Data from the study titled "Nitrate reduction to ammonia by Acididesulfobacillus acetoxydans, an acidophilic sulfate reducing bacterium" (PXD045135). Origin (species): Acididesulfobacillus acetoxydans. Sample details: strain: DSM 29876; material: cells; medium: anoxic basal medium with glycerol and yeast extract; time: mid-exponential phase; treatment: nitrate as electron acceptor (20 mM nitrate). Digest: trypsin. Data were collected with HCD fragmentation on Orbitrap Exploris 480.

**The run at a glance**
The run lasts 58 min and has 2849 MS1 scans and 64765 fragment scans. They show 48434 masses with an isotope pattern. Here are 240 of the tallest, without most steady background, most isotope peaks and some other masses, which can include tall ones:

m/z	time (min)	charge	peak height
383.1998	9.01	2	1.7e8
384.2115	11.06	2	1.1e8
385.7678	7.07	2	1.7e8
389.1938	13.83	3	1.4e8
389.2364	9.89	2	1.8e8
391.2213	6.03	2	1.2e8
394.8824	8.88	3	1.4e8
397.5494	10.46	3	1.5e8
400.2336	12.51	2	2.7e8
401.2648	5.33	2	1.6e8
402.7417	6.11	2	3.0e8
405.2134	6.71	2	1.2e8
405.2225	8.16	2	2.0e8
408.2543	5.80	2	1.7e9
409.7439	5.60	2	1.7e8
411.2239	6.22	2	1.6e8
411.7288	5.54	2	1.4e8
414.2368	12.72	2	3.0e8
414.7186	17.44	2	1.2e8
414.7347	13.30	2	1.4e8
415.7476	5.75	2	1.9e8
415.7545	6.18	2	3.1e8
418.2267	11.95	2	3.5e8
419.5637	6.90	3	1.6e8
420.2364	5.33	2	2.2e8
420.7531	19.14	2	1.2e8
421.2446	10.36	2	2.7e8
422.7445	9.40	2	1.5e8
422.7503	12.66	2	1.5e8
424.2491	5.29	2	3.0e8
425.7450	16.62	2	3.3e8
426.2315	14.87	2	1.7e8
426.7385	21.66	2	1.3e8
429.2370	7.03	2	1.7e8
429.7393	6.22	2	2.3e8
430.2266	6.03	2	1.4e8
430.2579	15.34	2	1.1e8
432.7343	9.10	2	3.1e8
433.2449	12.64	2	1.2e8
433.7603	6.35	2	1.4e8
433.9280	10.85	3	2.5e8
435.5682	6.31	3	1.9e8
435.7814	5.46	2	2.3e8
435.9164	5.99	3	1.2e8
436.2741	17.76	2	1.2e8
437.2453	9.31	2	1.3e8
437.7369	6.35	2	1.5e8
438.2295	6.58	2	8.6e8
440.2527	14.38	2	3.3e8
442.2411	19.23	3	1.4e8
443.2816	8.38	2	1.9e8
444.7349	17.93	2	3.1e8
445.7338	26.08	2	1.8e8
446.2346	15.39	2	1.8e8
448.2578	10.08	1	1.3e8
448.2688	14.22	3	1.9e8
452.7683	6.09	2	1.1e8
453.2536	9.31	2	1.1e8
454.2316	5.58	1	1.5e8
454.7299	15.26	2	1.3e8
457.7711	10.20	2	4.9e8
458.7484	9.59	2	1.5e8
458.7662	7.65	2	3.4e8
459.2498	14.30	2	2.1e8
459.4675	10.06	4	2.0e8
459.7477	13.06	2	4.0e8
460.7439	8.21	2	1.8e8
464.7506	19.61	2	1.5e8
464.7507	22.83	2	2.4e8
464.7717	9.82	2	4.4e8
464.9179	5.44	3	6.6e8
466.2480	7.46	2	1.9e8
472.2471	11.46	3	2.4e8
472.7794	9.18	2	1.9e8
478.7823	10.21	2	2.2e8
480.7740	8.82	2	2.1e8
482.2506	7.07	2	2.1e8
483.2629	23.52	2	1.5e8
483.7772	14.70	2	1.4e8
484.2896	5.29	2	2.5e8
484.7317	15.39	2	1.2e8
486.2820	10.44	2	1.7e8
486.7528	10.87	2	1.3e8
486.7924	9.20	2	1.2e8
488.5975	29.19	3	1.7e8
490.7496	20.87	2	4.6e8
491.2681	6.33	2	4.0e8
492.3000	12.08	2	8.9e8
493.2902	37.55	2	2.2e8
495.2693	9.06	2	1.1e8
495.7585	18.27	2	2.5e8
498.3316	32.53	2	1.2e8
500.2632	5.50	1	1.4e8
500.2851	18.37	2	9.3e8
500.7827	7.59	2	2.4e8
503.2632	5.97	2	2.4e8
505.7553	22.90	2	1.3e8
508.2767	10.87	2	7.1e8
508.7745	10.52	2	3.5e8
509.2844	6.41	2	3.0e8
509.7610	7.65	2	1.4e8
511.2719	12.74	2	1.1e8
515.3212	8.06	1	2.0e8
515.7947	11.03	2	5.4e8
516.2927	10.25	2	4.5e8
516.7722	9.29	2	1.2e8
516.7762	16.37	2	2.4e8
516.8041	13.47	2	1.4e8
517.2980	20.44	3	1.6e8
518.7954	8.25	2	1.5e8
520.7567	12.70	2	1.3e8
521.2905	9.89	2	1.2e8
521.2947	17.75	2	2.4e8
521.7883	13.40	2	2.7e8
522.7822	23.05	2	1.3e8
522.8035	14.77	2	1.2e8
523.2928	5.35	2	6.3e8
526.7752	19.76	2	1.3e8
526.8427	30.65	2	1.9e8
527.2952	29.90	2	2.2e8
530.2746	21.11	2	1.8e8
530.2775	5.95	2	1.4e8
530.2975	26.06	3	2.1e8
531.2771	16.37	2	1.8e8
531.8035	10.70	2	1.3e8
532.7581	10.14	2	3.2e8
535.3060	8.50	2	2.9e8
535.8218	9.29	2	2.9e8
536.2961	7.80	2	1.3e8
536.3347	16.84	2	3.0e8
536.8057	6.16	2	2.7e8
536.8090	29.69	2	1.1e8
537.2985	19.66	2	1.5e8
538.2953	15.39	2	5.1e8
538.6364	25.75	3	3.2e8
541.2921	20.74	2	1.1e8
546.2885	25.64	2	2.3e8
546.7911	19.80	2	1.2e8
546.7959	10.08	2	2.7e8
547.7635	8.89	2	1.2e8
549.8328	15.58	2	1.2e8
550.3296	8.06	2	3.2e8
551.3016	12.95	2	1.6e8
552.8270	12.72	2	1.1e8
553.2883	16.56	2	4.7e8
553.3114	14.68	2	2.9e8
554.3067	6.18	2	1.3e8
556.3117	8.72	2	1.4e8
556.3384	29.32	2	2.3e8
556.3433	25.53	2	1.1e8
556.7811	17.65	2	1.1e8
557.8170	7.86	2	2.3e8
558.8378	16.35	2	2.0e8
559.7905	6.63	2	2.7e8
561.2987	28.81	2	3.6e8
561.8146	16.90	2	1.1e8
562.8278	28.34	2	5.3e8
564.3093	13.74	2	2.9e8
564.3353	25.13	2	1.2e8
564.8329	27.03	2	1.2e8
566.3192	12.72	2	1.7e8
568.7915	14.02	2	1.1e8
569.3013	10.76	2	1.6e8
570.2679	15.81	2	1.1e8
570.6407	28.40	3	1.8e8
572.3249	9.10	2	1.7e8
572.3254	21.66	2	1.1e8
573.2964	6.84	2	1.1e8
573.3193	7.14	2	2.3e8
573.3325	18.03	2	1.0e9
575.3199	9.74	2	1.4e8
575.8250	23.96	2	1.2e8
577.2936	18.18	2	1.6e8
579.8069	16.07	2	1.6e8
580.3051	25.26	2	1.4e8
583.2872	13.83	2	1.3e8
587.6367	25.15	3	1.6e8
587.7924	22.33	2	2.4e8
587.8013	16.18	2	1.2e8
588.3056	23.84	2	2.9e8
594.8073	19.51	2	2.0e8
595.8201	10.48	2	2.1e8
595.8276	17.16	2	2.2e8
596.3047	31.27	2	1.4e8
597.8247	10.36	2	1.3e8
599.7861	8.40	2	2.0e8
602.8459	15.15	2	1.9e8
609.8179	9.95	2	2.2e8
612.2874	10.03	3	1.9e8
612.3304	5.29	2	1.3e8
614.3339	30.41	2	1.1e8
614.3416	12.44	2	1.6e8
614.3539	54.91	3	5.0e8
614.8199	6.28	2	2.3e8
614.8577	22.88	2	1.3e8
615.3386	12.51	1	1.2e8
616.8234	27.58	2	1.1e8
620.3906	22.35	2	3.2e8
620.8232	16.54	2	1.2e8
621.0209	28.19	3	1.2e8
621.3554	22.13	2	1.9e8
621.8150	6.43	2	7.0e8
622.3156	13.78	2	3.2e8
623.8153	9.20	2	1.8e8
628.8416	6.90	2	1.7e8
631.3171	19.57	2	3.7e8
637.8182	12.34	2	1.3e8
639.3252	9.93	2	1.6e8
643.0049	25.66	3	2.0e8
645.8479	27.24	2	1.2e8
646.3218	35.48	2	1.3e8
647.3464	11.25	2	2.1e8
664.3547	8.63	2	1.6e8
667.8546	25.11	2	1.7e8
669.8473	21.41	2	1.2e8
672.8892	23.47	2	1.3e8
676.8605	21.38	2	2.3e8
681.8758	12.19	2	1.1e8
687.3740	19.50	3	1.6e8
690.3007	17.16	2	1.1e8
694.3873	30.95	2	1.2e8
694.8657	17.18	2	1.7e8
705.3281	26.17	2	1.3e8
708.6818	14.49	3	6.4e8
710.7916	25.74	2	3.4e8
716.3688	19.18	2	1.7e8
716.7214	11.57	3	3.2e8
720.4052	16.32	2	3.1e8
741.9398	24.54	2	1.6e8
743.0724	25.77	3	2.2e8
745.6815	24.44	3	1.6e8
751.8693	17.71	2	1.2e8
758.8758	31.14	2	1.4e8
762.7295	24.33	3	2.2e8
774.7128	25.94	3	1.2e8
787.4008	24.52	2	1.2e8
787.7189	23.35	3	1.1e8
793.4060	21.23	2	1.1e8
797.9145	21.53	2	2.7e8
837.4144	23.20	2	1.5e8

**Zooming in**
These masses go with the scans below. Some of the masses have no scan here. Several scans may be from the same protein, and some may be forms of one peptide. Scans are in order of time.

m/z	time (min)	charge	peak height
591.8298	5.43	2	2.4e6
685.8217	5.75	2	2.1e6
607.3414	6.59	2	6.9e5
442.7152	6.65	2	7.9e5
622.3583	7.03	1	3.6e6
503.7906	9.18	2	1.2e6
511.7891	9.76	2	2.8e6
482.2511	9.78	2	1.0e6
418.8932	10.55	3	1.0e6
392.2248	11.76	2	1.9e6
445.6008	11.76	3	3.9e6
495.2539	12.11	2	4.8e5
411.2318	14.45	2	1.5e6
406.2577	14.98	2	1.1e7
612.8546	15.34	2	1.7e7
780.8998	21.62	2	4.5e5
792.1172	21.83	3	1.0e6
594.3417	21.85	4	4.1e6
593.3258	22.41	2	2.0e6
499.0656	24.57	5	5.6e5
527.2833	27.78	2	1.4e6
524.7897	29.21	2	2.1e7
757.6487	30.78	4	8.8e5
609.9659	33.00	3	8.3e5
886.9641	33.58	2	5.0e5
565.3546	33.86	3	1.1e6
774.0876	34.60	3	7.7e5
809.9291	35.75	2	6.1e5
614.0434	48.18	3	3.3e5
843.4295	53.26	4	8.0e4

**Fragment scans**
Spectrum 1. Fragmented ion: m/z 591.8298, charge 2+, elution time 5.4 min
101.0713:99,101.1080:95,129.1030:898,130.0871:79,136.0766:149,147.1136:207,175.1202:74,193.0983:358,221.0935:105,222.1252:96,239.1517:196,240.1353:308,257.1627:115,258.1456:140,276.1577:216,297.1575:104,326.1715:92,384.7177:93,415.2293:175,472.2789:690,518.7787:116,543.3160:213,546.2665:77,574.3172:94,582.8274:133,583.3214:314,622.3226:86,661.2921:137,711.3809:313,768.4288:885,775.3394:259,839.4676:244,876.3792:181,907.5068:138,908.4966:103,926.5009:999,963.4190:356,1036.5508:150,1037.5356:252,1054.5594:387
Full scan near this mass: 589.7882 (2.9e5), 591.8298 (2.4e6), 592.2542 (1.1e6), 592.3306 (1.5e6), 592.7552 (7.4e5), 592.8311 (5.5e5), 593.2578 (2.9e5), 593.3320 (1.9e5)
Putative IDs:
1) KQSAPQAPVEK [0.99]
Peak annotations:
- 147.1136: y1+
- 276.1577: y2+
- 472.2789: y4+
- 543.3160: y5+
- 768.4288: y7+
- 384.7177: y7++
- 839.4676: y8+
- 926.5009: y9+
- 1054.5594: y10+
- 257.1627: b2+
- 415.2293: b4+
- 711.3809: b7+
- 907.5068: b9+
- 1036.5508: b10+
- 518.7787: b10++
- 129.1030: y1-H2O+
- 130.0871: y1-NH3+
- 258.1456: y2-H2O+
- 908.4966: y9-H2O+
- 1037.5356: y10-NH3+
- 239.1517: b2-H2O+
- 240.1353: b2-NH3+
- 101.1080: a1+
- 582.8274: precursor-H2O++
- 583.3214: precursor-NH3++
- 297.1575: int(APQ)
- 326.1715: int(PVE)
- 622.3226: int(PQAPVE)
- 101.0713: imm. Q
Another precursor seems to contribute: GYSTNDQNER (2+, m/z 592.25): y1+ 175.1202, b2+ 221.0935, y4+ 546.2665, y5+ 661.2921, y6+ 775.3394, y8+ 963.4190

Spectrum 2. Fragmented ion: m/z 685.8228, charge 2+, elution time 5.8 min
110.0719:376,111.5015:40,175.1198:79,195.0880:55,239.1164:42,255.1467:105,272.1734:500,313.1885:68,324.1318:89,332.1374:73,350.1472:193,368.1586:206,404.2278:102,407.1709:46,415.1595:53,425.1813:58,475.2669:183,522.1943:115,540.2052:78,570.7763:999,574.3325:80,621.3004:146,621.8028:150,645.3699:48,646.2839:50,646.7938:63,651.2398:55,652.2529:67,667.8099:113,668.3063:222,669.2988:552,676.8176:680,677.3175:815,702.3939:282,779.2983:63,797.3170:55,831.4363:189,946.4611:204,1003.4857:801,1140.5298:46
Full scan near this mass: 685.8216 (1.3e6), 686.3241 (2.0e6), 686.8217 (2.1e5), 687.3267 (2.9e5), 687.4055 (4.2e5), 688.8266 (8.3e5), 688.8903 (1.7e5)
Putative IDs:
1) ETHGDEGAVAGATR [0.99]
Peak annotations:
- 175.1198: y1+
- 404.2278: y4+
- 475.2669: y5+
- 574.3325: y6+
- 645.3699: y7+
- 702.3939: y8+
- 831.4363: y9+
- 946.4611: y10+
- 1003.4857: y11+
- 570.7763: y12++
- 621.3004: y13++
- 368.1586: b3+
- 425.1813: b4+
- 540.2052: b5+
- 797.3170: b8+
- 350.1472: b3-H2O+
- 407.1709: b4-H2O+
- 522.1943: b5-H2O+
- 651.2398: b6-H2O+
- 779.2983: b8-H2O+
- 676.8176: precursor-H2O++
- 195.0880: int(HG)
- 239.1164: int(TH)
- 110.0719: imm. H
- 621.8028: y13++ 13C
- 677.3175: precursor-H2O++ 13C

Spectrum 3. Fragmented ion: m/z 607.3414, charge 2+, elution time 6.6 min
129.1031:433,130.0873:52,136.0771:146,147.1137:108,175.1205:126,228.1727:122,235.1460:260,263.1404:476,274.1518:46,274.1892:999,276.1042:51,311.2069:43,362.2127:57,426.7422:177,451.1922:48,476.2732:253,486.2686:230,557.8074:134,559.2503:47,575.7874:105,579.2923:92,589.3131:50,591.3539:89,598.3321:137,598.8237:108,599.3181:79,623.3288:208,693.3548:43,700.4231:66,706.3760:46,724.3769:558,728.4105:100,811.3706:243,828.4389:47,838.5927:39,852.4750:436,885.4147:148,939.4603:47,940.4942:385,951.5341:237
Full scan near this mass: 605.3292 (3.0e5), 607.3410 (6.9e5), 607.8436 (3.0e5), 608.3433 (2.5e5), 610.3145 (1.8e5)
Putative IDs:
1) VYVKTHPDVR [0.99]
Peak annotations:
- 175.1205: y1+
- 274.1892: y2+
- 486.2686: y4+
- 623.3288: y5+
- 724.3769: y6+
- 852.4750: y7+
- 426.7422: y7++
- 951.5341: y8+
- 476.2732: y8++
- 557.8074: y9++
- 263.1404: b2+
- 362.2127: b3+
- 591.3539: b5+
- 728.4105: b6+
- 940.4942: b8+
- 235.1460: a2+
- 700.4231: a6+
- 598.3321: precursor-H2O++
- 598.8237: precursor-NH3++
- 228.1727: int(VK)
- 136.0771: imm. Y

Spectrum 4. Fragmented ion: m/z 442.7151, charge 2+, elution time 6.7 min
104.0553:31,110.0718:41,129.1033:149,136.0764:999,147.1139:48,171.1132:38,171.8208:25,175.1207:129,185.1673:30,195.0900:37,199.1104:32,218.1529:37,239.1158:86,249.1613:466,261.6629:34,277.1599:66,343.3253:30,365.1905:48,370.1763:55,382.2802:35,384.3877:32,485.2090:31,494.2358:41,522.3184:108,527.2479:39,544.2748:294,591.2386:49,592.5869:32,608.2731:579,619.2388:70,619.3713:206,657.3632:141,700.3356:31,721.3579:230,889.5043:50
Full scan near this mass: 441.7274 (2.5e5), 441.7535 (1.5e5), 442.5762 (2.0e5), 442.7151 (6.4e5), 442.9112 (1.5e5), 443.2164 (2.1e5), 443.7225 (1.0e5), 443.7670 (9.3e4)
Putative IDs:
1) YLNEM(ox)AK [0.99]
Peak annotations:
- 147.1139: y1+
- 218.1529: y2+
- 365.1905: y3+
- 494.2358: y4+
- 608.2731: y5+
- 721.3579: y6+
- 277.1599: b2+
- 129.1033: y1-H2O+
- 591.2386: y5-NH3+
- 657.3632: y6-CH4SO+
- 249.1613: a2+
- 104.0553: imm. M
- 136.0764: imm. Y

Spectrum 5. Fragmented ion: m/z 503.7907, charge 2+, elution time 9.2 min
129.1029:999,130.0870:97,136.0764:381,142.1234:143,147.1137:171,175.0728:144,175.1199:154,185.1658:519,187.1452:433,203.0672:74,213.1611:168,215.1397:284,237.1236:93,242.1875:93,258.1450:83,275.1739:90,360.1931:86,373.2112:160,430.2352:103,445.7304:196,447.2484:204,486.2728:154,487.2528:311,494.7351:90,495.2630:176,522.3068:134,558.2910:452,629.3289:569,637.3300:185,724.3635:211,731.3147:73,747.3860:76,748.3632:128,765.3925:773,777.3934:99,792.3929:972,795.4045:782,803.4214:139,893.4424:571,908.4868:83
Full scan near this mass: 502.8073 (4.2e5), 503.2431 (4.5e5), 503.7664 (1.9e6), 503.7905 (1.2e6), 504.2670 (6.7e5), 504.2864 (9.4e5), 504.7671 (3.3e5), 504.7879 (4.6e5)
Putative IDs:
1) LKQDLAYR [0.99]
Peak annotations:
- 175.1199: y1+
- 522.3068: y4+
- 637.3300: y5+
- 765.3925: y6+
- 447.2484: y7++
- 242.1875: b2+
- 747.3860: y6-H2O+
- 748.3632: y6-NH3+
- 136.0764: imm. Y
Another precursor seems to contribute: VIATQGYGAK (2+, m/z 504.28): y1+ 147.1137, b2+ 213.1611, y3+ 275.1739, y7+ 724.3635, y8+ 795.4045, y9+ 908.4868

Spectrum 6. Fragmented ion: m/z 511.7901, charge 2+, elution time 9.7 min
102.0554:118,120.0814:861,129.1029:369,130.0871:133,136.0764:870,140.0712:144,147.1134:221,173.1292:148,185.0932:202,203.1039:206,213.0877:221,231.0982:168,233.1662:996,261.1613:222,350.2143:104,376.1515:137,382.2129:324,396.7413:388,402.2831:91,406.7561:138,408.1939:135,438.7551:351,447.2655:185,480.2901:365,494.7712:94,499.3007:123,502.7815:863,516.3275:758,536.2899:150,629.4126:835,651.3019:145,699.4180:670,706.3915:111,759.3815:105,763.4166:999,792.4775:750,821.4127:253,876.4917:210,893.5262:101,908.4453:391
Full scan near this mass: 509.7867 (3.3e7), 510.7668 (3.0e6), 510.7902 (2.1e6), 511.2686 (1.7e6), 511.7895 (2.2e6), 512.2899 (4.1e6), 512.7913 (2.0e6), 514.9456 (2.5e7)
Putative IDs:
1) ETYLNRVK [0.99]
Peak annotations:
- 147.1134: y1+
- 402.2831: y3+
- 516.3275: y4+
- 629.4126: y5+
- 792.4775: y6+
- 396.7413: y6++
- 893.5262: y7+
- 447.2655: y7++
- 231.0982: b2+
- 129.1029: y1-H2O+
- 130.0871: y1-NH3+
- 499.3007: y4-NH3+
- 876.4917: y7-NH3+
- 438.7551: y7-NH3++
- 213.0877: b2-H2O+
- 376.1515: b3-H2O+
- 759.3815: b6-H2O+
- 102.0554: a1+
- 203.1039: a2+
- 502.7815: precursor-H2O++
- 136.0764: imm. Y

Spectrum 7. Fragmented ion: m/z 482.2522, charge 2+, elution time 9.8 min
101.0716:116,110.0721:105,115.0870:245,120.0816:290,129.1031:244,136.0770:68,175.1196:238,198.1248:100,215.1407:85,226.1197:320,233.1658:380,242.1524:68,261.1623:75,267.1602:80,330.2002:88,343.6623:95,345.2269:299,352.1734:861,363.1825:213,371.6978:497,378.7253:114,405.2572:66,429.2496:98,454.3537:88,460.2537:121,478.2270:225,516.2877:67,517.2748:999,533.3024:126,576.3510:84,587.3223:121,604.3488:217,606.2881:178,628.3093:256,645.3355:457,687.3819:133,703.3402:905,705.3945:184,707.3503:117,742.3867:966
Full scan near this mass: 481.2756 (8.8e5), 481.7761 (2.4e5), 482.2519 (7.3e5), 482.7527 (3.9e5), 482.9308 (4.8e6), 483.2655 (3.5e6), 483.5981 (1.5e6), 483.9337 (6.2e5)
Putative IDs:
1) FLPQSESR [0.98]
Peak annotations:
- 175.1196: y1+
- 478.2270: y4+
- 606.2881: y5+
- 703.3402: y6+
- 352.1734: y6++
- 261.1623: b2+
- 343.6623: y6-NH3++
- 233.1658: a2+
- 101.0716: imm. Q
- 120.0816: imm. F
Another precursor seems to contribute: KYLQATPQGDVAR (3+, m/z 482.93): y3+ 345.2269, y4+ 460.2537, y5+ 517.2748, b5+ 604.3488, y6+ 645.3355, b6+ 705.3945, y7+ 742.3867

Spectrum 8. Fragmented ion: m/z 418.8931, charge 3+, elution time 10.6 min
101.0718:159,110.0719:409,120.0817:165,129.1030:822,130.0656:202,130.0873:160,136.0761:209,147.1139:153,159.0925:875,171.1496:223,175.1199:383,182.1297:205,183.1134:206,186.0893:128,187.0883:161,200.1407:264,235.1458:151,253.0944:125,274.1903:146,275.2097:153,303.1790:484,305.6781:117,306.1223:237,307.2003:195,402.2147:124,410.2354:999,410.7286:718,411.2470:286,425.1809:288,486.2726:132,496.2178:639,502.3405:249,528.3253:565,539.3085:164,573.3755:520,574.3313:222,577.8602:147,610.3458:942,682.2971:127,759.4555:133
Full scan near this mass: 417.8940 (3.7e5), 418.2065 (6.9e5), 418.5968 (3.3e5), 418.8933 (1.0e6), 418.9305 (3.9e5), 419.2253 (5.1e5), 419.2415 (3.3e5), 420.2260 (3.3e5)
Putative IDs:
1) HDTAAWANIKK [0.99]
Peak annotations:
- 147.1139: y1+
- 275.2097: y2+
- 502.3405: y4+
- 573.3755: y5+
- 759.4555: y6+
- 253.0944: b2+
- 425.1809: b4+
- 496.2178: b5+
- 682.2971: b6+
- 129.1030: y1-H2O+
- 130.0873: y1-NH3+
- 110.0719: imm. H
- 159.0925: imm. W

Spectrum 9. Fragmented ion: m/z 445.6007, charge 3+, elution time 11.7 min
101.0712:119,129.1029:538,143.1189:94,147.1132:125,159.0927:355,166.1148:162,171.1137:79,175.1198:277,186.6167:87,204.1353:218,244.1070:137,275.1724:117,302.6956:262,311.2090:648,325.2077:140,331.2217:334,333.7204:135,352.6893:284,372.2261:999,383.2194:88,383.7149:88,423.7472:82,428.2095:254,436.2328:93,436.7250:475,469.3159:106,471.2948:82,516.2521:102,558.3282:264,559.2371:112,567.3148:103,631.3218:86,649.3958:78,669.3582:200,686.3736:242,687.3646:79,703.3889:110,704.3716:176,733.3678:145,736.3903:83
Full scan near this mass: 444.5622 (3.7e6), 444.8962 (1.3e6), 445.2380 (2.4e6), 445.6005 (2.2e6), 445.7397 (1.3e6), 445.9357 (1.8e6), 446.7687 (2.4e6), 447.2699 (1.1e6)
Putative IDs:
1) KIGIGT(-h2o)PQSVPAGK [0.75]
Peak annotations:
- 147.1132: y1+
- 204.1353: y2+
- 275.1724: y3+
- 372.2261: y4+
- 186.6167: y4++
- 471.2948: y5+
- 558.3282: y6+
- 469.3159: b5+
- 325.2077: b7++
- 129.1029: y1-H2O+
- 669.3582: y7-NH3+
- 383.2194: y8-H2O++
- 423.7472: b9-H2O++
- 101.0712: imm. Q

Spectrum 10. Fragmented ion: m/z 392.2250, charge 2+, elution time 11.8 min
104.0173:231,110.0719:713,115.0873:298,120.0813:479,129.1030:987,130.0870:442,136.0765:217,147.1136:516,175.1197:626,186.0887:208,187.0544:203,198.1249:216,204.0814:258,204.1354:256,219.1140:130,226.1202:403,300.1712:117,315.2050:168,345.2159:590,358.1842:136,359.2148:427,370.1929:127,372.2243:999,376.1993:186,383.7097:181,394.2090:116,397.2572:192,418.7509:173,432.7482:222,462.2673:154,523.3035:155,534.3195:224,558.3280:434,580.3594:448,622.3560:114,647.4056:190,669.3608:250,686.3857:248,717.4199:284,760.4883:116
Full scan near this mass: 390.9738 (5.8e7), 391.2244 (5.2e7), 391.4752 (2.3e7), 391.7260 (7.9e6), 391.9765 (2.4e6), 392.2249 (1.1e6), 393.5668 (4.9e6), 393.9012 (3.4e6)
Putative IDs:
1) PQSVPAGK [0.99]
Peak annotations:
- 147.1136: y1+
- 204.1354: y2+
- 372.2243: y4+
- 558.3280: y6+
- 686.3857: y7+
- 226.1202: b2+
- 129.1030: y1-H2O+
- 130.0870: y1-NH3+
- 669.3608: y7-NH3+
- 394.2090: b4-H2O+
- 198.1249: a2+
- 383.7097: precursor-NH3++

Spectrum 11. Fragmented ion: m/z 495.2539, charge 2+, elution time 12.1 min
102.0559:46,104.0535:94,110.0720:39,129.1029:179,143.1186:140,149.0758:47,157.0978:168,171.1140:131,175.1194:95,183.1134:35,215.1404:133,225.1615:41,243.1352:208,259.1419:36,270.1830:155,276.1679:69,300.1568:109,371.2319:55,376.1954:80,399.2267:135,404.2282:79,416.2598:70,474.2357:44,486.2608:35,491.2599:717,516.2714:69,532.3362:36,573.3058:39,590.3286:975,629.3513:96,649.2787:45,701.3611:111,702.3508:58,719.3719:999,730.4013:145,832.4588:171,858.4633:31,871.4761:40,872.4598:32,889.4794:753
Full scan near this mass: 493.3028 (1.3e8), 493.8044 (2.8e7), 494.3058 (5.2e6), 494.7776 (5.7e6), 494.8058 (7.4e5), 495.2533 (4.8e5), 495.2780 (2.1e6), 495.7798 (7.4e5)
Putative IDs:
1) MQTIFHGR [0.90]
Peak annotations:
- 175.1194: y1+
- 516.2714: y4+
- 629.3513: y5+
- 730.4013: y6+
- 858.4633: y7+
- 474.2357: b4+
- 104.0535: imm. M
- 110.0720: imm. H
Another precursor seems to contribute: VGLEVSQTR (2+, m/z 494.78): b2+ 157.0978, b3+ 270.1830, y2+ 276.1679, b4+ 399.2267, y3+ 404.2282, y4+ 491.2599, y5+ 590.3286, y6+ 719.3719, y7+ 832.4588, y8+ 889.4794

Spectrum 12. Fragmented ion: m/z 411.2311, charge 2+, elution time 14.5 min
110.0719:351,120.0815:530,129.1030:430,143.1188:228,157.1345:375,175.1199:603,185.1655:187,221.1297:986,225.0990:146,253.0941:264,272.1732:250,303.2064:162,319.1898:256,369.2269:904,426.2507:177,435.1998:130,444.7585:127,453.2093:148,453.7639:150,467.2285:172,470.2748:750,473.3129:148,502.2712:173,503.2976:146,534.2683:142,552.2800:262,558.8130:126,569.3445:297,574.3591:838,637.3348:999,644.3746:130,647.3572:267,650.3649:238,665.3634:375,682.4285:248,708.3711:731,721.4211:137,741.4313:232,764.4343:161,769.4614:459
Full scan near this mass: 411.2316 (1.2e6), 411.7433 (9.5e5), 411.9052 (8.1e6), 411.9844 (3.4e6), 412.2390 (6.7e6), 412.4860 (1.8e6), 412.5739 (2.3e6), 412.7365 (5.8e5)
Putative IDs:
1) LAGLYER [0.95]
Peak annotations:
- 175.1199: y1+
- 467.2285: y3+
- 637.3348: y5+
- 708.3711: y6+
- 157.1345: a2+
Another precursor seems to contribute: VLDHSLVTPPR (3+, m/z 411.91): y2+ 272.1732, y3+ 369.2269, y4+ 470.2748, b5+ 552.2800, y5+ 569.3445, b6+ 665.3634, y6+ 682.4285, b7+ 764.4343, y7+ 769.4614

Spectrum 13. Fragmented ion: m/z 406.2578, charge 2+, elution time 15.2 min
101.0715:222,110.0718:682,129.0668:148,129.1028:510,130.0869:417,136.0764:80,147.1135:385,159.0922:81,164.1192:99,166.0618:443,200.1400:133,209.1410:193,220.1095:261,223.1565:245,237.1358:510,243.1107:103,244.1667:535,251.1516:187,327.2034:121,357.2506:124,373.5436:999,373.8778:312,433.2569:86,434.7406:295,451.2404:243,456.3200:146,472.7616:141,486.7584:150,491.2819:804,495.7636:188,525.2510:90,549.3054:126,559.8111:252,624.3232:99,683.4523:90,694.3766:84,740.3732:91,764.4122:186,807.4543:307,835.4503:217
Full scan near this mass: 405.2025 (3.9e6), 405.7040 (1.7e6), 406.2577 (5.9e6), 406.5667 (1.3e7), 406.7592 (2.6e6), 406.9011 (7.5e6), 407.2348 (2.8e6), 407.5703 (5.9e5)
Putative IDs:
1) GANIVIPK [0.99]
Peak annotations:
- 147.1135: y1+
- 244.1667: y2+
- 357.2506: y3+
- 456.3200: y4+
- 683.4523: y6+
- 129.0668: b2+
- 243.1107: b3+
- 129.1028: y1-H2O+
- 130.0869: y1-NH3+
- 101.0715: a2+
- 327.2034: int(NIV)

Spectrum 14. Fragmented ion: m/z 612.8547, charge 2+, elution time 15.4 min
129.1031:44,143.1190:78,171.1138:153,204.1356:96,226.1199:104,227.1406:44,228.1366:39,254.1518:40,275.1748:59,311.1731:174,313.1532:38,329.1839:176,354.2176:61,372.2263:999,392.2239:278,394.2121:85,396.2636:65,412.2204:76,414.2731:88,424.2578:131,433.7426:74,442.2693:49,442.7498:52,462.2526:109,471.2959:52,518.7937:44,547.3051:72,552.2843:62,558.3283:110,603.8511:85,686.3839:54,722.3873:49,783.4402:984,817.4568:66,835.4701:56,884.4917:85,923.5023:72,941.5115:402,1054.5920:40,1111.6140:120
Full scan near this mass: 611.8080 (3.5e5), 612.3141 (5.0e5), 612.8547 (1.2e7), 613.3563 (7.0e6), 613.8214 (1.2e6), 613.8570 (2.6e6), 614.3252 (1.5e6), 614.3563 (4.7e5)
Compared with scan 10, this peptide measures about 441.26 Da heavier. Recurring here: that scan's y2+, y4+, y6+ and y7+.
Putative IDs:
1) IGIGTPQSVPAGK [0.99]
Peak annotations:
- 204.1356: y2+
- 275.1748: y3+
- 372.2263: y4+
- 471.2959: y5+
- 558.3283: y6+
- 686.3839: y7+
- 783.4402: y8+
- 392.2239: y8++
- 884.4917: y9+
- 442.7498: y9++
- 941.5115: y10+
- 1054.5920: y11+
- 1111.6140: y12+
- 171.1138: b2+
- 442.2693: b5+
- 129.1031: y1-H2O+
- 354.2176: y4-H2O+
- 433.7426: y9-H2O++
- 923.5023: y10-H2O+
- 462.2526: y10-H2O++
- 518.7937: y11-H2O++
- 547.3051: y12-H2O++
- 424.2578: b5-H2O+
- 835.4701: b9-H2O+
- 143.1190: a2+
- 414.2731: a5+
- 603.8511: precursor-H2O++
- 226.1199: int(PQ)
- 228.1366: int(GIG)
- 313.1532: int(PQS)
- 329.1839: int(GIGT)
- 412.2204: int(PQSV)

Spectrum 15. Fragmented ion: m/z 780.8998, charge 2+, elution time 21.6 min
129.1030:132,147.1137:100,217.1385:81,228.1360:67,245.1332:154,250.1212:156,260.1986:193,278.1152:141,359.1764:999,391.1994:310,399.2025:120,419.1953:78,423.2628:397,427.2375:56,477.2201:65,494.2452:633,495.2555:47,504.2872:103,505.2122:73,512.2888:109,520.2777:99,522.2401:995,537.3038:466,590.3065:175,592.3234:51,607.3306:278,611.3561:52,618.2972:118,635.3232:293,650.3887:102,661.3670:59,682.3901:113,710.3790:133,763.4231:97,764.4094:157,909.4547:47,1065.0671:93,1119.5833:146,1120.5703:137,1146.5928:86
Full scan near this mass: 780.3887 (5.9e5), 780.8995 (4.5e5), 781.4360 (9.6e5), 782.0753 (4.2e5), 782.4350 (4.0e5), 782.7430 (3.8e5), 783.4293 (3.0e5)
Putative IDs:
1) IAAGEPLGYSQADIR [0.50]
Peak annotations:
- 909.4547: y8+
- 1119.5833: y10+

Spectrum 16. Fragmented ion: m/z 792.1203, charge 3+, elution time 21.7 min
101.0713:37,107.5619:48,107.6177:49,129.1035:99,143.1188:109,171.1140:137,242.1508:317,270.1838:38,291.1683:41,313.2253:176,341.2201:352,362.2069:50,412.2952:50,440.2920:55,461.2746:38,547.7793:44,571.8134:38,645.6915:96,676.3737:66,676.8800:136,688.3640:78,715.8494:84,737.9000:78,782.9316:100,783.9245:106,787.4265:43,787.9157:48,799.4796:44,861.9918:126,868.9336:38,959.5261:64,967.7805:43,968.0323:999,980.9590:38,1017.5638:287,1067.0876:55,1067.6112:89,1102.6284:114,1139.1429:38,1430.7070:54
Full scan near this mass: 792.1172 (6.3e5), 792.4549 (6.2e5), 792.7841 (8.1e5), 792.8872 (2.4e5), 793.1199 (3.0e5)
Putative IDs:
1) VAAVVPDSAHRPIVYPAAVVAGSK [0.90]
Peak annotations:
- 291.1683: y3+
- 362.2069: y4+
- 461.2746: y5+
- 799.4796: y9+
- 861.9918: y17++
- 968.0323: y19++
- 1017.5638: y20++
- 1067.0876: y21++
- 1102.6284: y22++
- 171.1140: b2+
- 242.1508: b3+
- 341.2201: b4+
- 440.2920: b5+
- 129.1035: y1-H2O+
- 959.5261: y19-NH3++
- 143.1188: a2+
- 313.2253: a4+
- 412.2952: a5+
- 270.1838: int(AVV)

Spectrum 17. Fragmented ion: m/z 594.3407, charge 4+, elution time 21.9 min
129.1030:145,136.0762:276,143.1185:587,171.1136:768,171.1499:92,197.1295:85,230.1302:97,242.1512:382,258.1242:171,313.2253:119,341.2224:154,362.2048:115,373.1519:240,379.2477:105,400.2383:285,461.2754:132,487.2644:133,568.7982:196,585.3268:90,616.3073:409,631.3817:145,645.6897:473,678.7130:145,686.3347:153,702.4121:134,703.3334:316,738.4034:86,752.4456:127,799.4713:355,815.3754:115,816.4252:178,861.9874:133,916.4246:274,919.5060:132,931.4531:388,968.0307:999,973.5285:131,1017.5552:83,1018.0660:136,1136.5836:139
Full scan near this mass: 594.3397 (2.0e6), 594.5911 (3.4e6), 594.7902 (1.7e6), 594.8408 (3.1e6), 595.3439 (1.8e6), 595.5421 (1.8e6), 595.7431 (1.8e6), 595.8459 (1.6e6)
Same neutral mass as scan 16, at another charge and at about the same time. Recurring here: that scan's b3+, b4+, y4+, y5+, y9+, y17++, y19++ and y20++.
Putative IDs:
1) VAAVVPDSAHRPIVYPAAVVAGSK [0.90]
Peak annotations:
- 362.2048: y4+
- 461.2754: y5+
- 631.3817: y7+
- 702.4121: y8+
- 799.4713: y9+
- 400.2383: y9++
- 861.9874: y17++
- 919.5060: y18++
- 968.0307: y19++
- 645.6897: y19+++
- 1017.5552: y20++
- 678.7130: y20+++
- 171.1136: b2+
- 242.1512: b3+
- 341.2224: b4+
- 129.1030: y1-H2O+
- 143.1185: a2+
- 313.2253: a4+
- 197.1295: int(VP)
- 136.0762: imm. Y
- 1018.0660: y20++ 13C
Another precursor seems to contribute: KHIPIYLTEDMVGHK (3+, m/z 594.32): b3+ 379.2477, y6+ 686.3347, b6+ 752.4456, y7+ 815.3754, y8+ 916.4246

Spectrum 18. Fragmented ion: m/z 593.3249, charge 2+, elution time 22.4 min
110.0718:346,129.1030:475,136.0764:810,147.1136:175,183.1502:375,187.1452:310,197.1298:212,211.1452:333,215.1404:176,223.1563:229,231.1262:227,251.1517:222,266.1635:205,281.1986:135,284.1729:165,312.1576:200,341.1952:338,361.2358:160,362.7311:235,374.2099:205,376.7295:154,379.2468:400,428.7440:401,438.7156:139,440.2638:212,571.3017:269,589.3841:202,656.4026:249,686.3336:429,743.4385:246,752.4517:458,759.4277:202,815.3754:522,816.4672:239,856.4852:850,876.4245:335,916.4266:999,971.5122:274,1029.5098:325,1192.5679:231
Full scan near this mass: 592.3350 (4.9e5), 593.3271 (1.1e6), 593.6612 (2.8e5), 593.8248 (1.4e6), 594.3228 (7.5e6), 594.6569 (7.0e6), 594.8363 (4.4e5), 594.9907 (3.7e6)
Putative IDs:
1) LTDPGLEAELK [0.90]
Peak annotations:
- 147.1136: y1+
- 759.4277: y7+
- 856.4852: y8+
- 428.7440: y8++
- 971.5122: y9+
- 215.1404: b2+
- 129.1030: y1-H2O+
- 197.1298: b2-H2O+
- 312.1576: b3-H2O+
- 187.1452: a2+
Another precursor seems to contribute: KHIPIYLTEDMVGHK (3+, m/z 594.32): b2+ 266.1635, y2+ 284.1729, y3+ 341.1952, b3+ 379.2468, y4+ 440.2638, y5+ 571.3017, b5+ 589.3841, y6+ 686.3336, b6+ 752.4517, y7+ 815.3754, y8+ 916.4266, y9+ 1029.5098, y10+ 1192.5679

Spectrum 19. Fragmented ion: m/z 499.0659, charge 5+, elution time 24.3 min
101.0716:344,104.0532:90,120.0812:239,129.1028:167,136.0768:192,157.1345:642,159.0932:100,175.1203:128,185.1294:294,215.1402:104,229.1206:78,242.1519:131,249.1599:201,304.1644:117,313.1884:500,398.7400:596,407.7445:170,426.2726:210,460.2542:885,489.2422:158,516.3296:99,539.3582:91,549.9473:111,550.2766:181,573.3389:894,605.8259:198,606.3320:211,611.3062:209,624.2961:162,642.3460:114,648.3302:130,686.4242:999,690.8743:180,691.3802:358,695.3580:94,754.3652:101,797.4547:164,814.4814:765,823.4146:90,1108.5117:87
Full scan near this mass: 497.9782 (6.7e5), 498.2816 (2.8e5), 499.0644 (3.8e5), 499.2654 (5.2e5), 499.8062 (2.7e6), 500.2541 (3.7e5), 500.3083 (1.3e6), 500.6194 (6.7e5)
Putative IDs:
1) AIDKDVLAQEINAHVVEGREER [0.90]
Peak annotations:
- 175.1203: y1+
- 304.1644: y2+
- 648.3302: y11++
- 185.1294: b2+
- 642.3460: b6+
- 691.3802: b13++
- 157.1345: a2+
- 101.0716: imm. Q
Another precursor seems to contribute: ALQILGVER (2+, m/z 499.81): b3+ 313.1884, b4+ 426.2726, y4+ 460.2542, b5+ 539.3582, y5+ 573.3389, y6+ 686.4242, y7+ 814.4814

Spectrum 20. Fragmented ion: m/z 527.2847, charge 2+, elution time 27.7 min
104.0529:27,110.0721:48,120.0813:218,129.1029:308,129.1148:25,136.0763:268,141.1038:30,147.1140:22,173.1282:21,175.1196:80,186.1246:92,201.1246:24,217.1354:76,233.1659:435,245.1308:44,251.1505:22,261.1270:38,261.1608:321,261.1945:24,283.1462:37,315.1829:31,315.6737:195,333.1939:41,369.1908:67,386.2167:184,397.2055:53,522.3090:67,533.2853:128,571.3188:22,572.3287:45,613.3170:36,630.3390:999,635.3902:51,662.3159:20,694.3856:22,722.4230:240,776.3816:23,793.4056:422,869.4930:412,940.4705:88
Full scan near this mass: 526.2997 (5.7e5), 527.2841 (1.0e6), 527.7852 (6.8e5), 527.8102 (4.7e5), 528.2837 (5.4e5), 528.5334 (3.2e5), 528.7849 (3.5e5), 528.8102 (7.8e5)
Putative IDs:
1) IFYPFPNR [0.99]
Peak annotations:
- 175.1196: y1+
- 386.2167: y3+
- 533.2853: y4+
- 630.3390: y5+
- 315.6737: y5++
- 793.4056: y6+
- 397.2055: y6++
- 940.4705: y7+
- 261.1608: b2+
- 369.1908: y3-NH3+
- 613.3170: y5-NH3+
- 776.3816: y6-NH3+
- 233.1659: a2+
- 217.1354: int(PF-CO)
- 245.1308: int(PF)
- 261.1270: int(YP)
- 120.0813: imm. F
- 129.1148: imm. R
- 136.0763: imm. Y
Another precursor seems to contribute: GKFSLSFLR (2+, m/z 527.81): b2+ 186.1246, b3+ 333.1939, y4+ 522.3090, y5+ 635.3902, y6+ 722.4230, y7+ 869.4930

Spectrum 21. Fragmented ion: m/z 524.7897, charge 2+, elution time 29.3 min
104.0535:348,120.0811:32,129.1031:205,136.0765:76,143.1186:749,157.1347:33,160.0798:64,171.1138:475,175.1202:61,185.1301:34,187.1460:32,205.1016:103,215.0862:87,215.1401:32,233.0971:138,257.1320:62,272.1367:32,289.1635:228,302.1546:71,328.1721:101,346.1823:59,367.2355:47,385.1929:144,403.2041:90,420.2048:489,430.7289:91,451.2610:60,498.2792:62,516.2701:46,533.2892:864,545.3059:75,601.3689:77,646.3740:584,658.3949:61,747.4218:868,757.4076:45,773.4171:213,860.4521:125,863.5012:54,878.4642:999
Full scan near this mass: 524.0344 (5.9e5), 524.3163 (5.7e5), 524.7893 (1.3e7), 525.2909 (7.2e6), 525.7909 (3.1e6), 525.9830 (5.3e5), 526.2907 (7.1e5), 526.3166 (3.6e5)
Putative IDs:
1) AVMTLLMGGR [0.99]
Peak annotations:
- 175.1202: y1+
- 289.1635: y3+
- 420.2048: y4+
- 533.2892: y5+
- 646.3740: y6+
- 747.4218: y7+
- 878.4642: y8+
- 171.1138: b2+
- 302.1546: b3+
- 403.2041: b4+
- 272.1367: y3-NH3+
- 860.4521: y8-H2O+
- 430.7289: y8-H2O++
- 385.1929: b4-H2O+
- 498.2792: b5-H2O+
- 143.1186: a2+
- 516.2701: precursor-NH3++
- 187.1460: int(TL-CO)
- 205.1016: int(MT-CO)
- 215.0862: int(MT-H2O)
- 215.1401: int(TL)
- 233.0971: int(MT)
- 328.1721: int(MTL-H2O)
- 346.1823: int(MTL)
- 104.0535: imm. M

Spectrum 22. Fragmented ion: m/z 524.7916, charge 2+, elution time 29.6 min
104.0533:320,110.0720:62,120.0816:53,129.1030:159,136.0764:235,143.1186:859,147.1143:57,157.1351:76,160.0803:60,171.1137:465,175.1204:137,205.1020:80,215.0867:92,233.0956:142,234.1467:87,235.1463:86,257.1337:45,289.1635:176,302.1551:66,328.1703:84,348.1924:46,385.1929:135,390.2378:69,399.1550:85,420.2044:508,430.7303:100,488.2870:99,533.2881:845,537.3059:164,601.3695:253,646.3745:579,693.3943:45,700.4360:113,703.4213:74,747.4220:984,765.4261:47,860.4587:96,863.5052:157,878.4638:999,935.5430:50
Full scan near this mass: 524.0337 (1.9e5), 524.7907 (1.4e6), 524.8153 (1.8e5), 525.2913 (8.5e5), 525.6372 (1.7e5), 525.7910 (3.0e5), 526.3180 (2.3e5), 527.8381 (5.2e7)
The same precursor as scan 21 and at about the same time. Recurring here: scan 21's b3+, y1+, y3+, y4+, y5+, y6+, y7+ and y8+.
Putative IDs:
1) AVMTLLMGGR [0.99]
Peak annotations:
- 175.1204: y1+
- 289.1635: y3+
- 420.2044: y4+
- 533.2881: y5+
- 646.3745: y6+
- 747.4220: y7+
- 878.4638: y8+
- 171.1137: b2+
- 302.1551: b3+
- 860.4587: y8-H2O+
- 430.7303: y8-H2O++
- 385.1929: b4-H2O+
- 143.1186: a2+
- 205.1020: int(MT-CO)
- 215.0867: int(MT-H2O)
- 233.0956: int(MT)
- 104.0533: imm. M
Another precursor seems to contribute: LAYVLEAIR (2+, m/z 524.32): b3+ 348.1924, y4+ 488.2870, y5+ 601.3695, y6+ 700.4360, y7+ 863.5052

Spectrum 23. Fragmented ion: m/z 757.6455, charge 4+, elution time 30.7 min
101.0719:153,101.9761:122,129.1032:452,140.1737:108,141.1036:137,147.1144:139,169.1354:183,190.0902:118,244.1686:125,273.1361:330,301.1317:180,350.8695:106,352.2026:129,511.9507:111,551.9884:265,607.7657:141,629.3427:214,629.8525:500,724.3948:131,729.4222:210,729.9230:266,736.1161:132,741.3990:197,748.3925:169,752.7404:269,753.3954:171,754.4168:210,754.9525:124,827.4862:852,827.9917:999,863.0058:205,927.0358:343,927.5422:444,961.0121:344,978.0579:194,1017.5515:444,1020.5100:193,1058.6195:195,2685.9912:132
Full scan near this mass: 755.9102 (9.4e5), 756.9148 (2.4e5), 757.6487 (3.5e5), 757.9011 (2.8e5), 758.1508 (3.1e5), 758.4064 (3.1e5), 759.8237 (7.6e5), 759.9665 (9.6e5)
Putative IDs:
1) NWGSWVTDQTGAAPVGATAVIDDKLKAQK [0.90]
Peak annotations:
- 147.1144: y1+
- 1058.6195: y9+
- 729.4222: y14++
- 827.4862: y16++
- 551.9884: y16+++
- 863.0058: y17++
- 927.0358: y19++
- 301.1317: b2+
- 129.1032: y1-H2O+
- 927.5422: y8-H2O+
- 273.1361: a2+
- 753.3954: precursor-NH3++++
- 101.0719: imm. Q
- 729.9230: y14++ 13C
- 827.9917: y16++ 13C

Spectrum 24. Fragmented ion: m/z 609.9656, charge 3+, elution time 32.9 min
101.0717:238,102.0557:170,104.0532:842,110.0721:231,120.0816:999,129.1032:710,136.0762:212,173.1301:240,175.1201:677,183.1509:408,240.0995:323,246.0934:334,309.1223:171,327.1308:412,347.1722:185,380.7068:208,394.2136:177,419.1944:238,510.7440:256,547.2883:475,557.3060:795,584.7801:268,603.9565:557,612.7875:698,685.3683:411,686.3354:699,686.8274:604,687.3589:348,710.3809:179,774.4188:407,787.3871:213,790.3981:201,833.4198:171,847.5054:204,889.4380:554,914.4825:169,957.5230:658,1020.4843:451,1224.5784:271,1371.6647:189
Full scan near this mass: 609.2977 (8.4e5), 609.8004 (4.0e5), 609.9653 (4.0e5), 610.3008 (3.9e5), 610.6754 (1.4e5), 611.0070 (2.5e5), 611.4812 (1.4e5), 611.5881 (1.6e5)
Putative IDs:
1) QQSLFGFMDNIKEDR [0.99]
Peak annotations:
- 175.1201: y1+
- 419.1944: y3+
- 547.2883: y4+
- 774.4188: y6+
- 889.4380: y7+
- 1020.4843: y8+
- 510.7440: y8++
- 1224.5784: y10+
- 612.7875: y10++
- 1371.6647: y11+
- 686.3354: y11++
- 240.0995: b2-NH3+
- 327.1308: b3-NH3+
- 790.3981: b7-H2O+
- 101.0717: a1+
- 603.9565: precursor-H2O+++
- 102.0557: imm. E
- 104.0532: imm. M
- 120.0816: imm. F

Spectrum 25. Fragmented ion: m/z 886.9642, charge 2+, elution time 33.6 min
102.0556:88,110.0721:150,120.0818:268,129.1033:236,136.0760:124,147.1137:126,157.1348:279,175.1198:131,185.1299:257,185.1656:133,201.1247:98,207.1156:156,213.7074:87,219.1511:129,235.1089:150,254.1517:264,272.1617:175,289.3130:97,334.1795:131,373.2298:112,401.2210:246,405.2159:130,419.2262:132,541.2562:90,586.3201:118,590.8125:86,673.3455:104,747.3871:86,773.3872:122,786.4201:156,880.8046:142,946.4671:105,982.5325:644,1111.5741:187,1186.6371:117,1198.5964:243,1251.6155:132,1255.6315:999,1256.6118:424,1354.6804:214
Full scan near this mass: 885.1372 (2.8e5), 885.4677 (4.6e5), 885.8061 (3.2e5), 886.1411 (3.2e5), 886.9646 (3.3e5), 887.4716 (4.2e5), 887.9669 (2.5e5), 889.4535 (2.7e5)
Putative IDs:
1) AISFVGSEPVAEYIYK [0.99]
Peak annotations:
- 147.1137: y1+
- 586.3201: y4+
- 786.4201: y6+
- 982.5325: y8+
- 1111.5741: y9+
- 1198.5964: y10+
- 1255.6315: y11+
- 1354.6804: y12+
- 185.1299: b2+
- 272.1617: b3+
- 419.2262: b4+
- 129.1033: y1-H2O+
- 590.8125: y10-H2O++
- 254.1517: b3-H2O+
- 401.2210: b4-H2O+
- 773.3872: b8-H2O+
- 157.1348: a2+
- 201.1247: int(IS)
- 207.1156: int(SF-CO)
- 235.1089: int(SF)
- 334.1795: int(SFV)
- 102.0556: imm. E
- 120.0818: imm. F
- 136.0760: imm. Y

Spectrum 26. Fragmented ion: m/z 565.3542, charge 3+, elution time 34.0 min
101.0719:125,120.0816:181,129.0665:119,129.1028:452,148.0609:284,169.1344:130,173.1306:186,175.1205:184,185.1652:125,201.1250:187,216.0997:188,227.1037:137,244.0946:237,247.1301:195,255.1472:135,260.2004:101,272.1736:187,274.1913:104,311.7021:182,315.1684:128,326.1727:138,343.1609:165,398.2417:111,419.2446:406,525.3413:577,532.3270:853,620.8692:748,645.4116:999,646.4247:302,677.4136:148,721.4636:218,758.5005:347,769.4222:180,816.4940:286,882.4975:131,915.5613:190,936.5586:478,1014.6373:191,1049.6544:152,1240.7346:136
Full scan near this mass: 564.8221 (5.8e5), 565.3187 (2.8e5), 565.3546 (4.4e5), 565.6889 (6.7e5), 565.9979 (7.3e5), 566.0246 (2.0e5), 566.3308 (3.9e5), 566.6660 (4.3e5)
Putative IDs:
1) KPISVPVSQILLFPR [0.99]
Peak annotations:
- 175.1205: y1+
- 272.1736: y2+
- 419.2446: y3+
- 532.3270: y4+
- 645.4116: y5+
- 758.5005: y6+
- 525.3413: b5+
- 311.7021: b6++
- 721.4636: b7+
- 936.5586: b9+
- 1049.6544: b10+
- 255.1472: y2-NH3+
- 173.1306: int(IS-CO)
- 201.1250: int(IS)
- 216.0997: int(SQ)
- 315.1684: int(VSQ)
- 101.0719: imm. Q
- 120.0816: imm. F
Another precursor seems to contribute: AGDVIPEVVTVLAEKR (3+, m/z 566.00): b2+ 129.0665, b3+ 244.0946, b4+ 343.1609, y7+ 816.4940, y9+ 1014.6373, y11+ 1240.7346

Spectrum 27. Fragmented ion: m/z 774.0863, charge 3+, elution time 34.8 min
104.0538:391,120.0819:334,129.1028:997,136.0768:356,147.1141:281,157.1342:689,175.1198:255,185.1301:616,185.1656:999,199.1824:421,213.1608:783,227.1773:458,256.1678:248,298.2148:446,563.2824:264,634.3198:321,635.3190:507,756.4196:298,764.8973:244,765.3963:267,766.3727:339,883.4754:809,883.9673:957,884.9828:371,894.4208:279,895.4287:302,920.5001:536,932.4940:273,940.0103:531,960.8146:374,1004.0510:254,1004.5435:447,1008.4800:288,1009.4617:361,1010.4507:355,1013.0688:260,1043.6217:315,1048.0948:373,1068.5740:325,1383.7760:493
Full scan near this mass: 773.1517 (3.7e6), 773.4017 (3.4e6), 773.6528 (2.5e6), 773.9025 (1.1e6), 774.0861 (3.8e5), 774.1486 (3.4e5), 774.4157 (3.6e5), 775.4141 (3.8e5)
Putative IDs:
1) LAEGALGQNLFLFDREGLTQK [0.90]
Peak annotations:
- 147.1141: y1+
- 883.4754: y15++
- 940.0103: y16++
- 1004.0510: y18++
- 1068.5740: y19++
- 185.1301: b2+
- 129.1028: y1-H2O+
- 157.1342: a2+
- 120.0819: imm. F

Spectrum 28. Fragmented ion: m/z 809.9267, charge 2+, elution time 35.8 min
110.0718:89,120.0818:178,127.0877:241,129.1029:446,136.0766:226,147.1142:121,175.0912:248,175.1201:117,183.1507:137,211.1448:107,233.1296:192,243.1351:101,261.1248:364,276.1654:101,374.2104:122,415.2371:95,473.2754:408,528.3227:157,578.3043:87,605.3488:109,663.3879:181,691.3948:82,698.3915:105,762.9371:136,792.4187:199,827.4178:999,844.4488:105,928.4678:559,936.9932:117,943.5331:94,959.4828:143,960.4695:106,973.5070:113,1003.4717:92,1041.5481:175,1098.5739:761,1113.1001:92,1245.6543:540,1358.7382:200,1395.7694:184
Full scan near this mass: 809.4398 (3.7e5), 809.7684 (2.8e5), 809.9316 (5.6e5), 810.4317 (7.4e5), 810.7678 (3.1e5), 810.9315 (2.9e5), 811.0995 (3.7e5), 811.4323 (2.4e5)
Putative IDs:
1) YPLFGITPPSGQWR [0.99]
Peak annotations:
- 175.1201: y1+
- 827.4178: y7+
- 928.4678: y8+
- 1041.5481: y9+
- 1098.5739: y10+
- 1245.6543: y11+
- 1358.7382: y12+
- 261.1248: b2+
- 374.2104: b3+
- 578.3043: b5+
- 691.3948: b6+
- 792.4187: b7+
- 233.1296: a2+
- 663.3879: a6+
- 183.1507: int(PL-CO)
- 211.1448: int(PL)
- 415.2371: int(PLFG)
- 528.3227: int(PLFGI)
- 120.0818: imm. F
- 136.0766: imm. Y

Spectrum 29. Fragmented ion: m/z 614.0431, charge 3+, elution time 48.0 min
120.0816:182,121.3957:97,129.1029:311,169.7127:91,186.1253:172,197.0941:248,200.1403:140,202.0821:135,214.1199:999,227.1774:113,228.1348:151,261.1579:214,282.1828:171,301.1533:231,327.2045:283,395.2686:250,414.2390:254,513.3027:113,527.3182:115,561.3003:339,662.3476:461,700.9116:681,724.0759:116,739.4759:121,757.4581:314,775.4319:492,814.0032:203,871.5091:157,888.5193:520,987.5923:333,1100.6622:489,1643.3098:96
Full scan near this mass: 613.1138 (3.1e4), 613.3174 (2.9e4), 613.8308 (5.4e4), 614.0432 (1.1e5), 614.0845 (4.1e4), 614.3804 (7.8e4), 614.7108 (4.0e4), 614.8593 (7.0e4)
Putative IDs:
1) VNLLSNVLVLITGKDNK [0.90]
Peak annotations:
- 261.1579: y2+
- 561.3003: y5+
- 662.3476: y6+
- 775.4319: y7+
- 888.5193: y8+
- 987.5923: y9+
- 1100.6622: y10+
- 700.9116: y13++
- 757.4581: y14++
- 814.0032: y15++
- 214.1199: b2+
- 327.2045: b3+
- 527.3182: b5+
- 129.1029: y1-H2O+
- 197.0941: b2-NH3+
- 186.1253: a2+
- 200.1403: int(NL-CO)
- 202.0821: int(SN)
- 227.1774: int(LL)
- 228.1348: int(NL)
- 301.1533: int(SNV)
- 414.2390: int(LSNV)

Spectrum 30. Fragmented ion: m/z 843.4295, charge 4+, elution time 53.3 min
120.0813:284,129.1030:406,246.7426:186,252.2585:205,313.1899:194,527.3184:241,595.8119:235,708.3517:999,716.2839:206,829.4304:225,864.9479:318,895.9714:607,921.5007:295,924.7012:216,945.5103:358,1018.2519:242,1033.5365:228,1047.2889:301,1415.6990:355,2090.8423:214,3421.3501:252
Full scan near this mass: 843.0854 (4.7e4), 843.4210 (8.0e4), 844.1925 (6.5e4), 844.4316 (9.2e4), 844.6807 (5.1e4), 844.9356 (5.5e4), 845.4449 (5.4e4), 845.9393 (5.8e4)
Putative IDs:
1) KFAMGEPTPYLVNKTMFLMFFEQSTRTR [0.60]
Peak annotations:
- 1415.6990: y11+
- 708.3517: y11++
- 120.0813: imm. F

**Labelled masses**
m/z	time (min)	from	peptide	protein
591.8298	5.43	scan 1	KQSAPQAPVEK	DUF3787 domain-containing protein (A0A8S0WMB6)
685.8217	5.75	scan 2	ETHGDEGAVAGATR	Hut operon positive regulatory protein (A0A8S0W3V9)
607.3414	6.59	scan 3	VYVKTHPDVR	Molybdate-binding periplasmic protein (A0A8S0WDQ9)
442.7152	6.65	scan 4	YLNEM(ox)AK	Aspartate carbamoyltransferase (A0A8S0Y0B3)
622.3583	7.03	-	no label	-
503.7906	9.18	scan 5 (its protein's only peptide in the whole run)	LKQDLAYR	GntR-type HTH domain protein (A0A8S0W9L5) (rests on one peptide)
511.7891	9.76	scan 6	ETYLNRVK	D21 class N6 adenine-specific DNA methyltransferase signature (A0A8S0XW80)
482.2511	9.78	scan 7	FLPQSESR	Soluble lytic murein transglycosylase-like protein (A0A8S0XYK3)
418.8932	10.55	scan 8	HDTAAWANIKK	DUF3787 domain-containing protein (A0A8S0WMB6)
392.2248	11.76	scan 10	PQSVPAGK	Molybdate-binding periplasmic protein (A0A8S0WDQ9)
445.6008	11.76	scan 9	KIGIGT(-h2o)PQSVPAGK (uncertain)	Molybdate-binding periplasmic protein (A0A8S0WDQ9), if the peptide is right
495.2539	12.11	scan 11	MQTIFHGR	Aspartate carbamoyltransferase (A0A8S0Y0B3)
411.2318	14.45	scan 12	LAGLYER	Biotin carboxylase (A0A8S0WGD9)
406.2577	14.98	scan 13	GANIVIPK	Aspartate carbamoyltransferase (A0A8S0Y0B3)
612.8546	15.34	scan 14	IGIGTPQSVPAGK	Molybdate-binding periplasmic protein (A0A8S0WDQ9)
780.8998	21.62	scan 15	IAAGEPLGYSQADIR (uncertain)	Biotin carboxylase (A0A8S0WGD9), if the peptide is right
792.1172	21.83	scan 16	VAAVVPDSAHRPIVYPAAVVAGSK	Molybdate-binding periplasmic protein (A0A8S0WDQ9)
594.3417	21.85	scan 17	VAAVVPDSAHRPIVYPAAVVAGSK	Molybdate-binding periplasmic protein (A0A8S0WDQ9)
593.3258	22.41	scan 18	LTDPGLEAELK	Cell division protein FtsQ (A0A8S0WQV4)
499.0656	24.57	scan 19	AIDKDVLAQEINAHVVEGREER	D21 class N6 adenine-specific DNA methyltransferase signature (A0A8S0XW80)
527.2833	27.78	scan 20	IFYPFPNR	Soluble lytic murein transglycosylase-like protein (A0A8S0XYK3)
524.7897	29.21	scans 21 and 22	AVMTLLMGGR	Aspartate carbamoyltransferase (A0A8S0Y0B3)
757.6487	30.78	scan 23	NWGSWVTDQTGAAPVGATAVIDDKLKAQK	Aspartate carbamoyltransferase (A0A8S0Y0B3)
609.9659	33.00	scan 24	QQSLFGFMDNIKEDR	D21 class N6 adenine-specific DNA methyltransferase signature (A0A8S0XW80)
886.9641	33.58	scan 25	AISFVGSEPVAEYIYK	methylmalonate-semialdehyde dehydrogenase (CoA acylating) (A0A8S0Y2B4)
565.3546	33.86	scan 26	KPISVPVSQILLFPR	Aspartate carbamoyltransferase (A0A8S0Y0B3)
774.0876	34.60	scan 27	LAEGALGQNLFLFDREGLTQK	Cell division protein FtsQ (A0A8S0WQV4)
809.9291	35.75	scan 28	YPLFGITPPSGQWR	D21 class N6 adenine-specific DNA methyltransferase signature (A0A8S0XW80)
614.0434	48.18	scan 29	VNLLSNVLVLITGKDNK	Molybdate-binding periplasmic protein (A0A8S0WDQ9)
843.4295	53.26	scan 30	KFAMGEPTPYLVNKTMFLMFFEQSTRTR (uncertain)	Aspartate carbamoyltransferase (A0A8S0Y0B3), if the peptide is right

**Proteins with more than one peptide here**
- Scans 1 and 8: 2 peptides of DUF3787 domain-containing protein (DEACI_1097, A0A8S0WMB6). These scans cover residues 7-28 of its 55 residues.
- Scans 3, 10, 14, 16, 17 and 29: 5 peptides of Molybdate-binding periplasmic protein (DEACI_0084, A0A8S0WDQ9). These scans cover residues 70-79, 126-142, 158-170 and 227-250 of its 280 residues. Scan 9 may belong here too.
- Scans 4, 11, 13, 21, 22, 23 and 26: 6 peptides of Aspartate carbamoyltransferase (DEACI_0289, A0A8S0Y0B3). These scans cover residues 1-8, 118-124, 175-189, 235-271 and 326-335 of its 335 residues. Scan 30 may belong here too.
- Scans 6, 19, 24 and 28: 4 peptides of D21 class N6 adenine-specific DNA methyltransferase signature (DEACI_1510, A0A8S0XW80). These scans cover residues 43-64, 118-125, 296-309 and 527-541 of its 631 residues.
- Scans 7 and 20: 2 peptides of Soluble lytic murein transglycosylase-like protein (DEACI_2021, A0A8S0XYK3). These scans cover residues 39-46 and 73-80 of its 195 residues.
- Scans 18 and 27: 2 peptides of Cell division protein FtsQ (DEACI_0185, A0A8S0WQV4). These scans cover residues 54-74 and 152-162 of its 241 residues.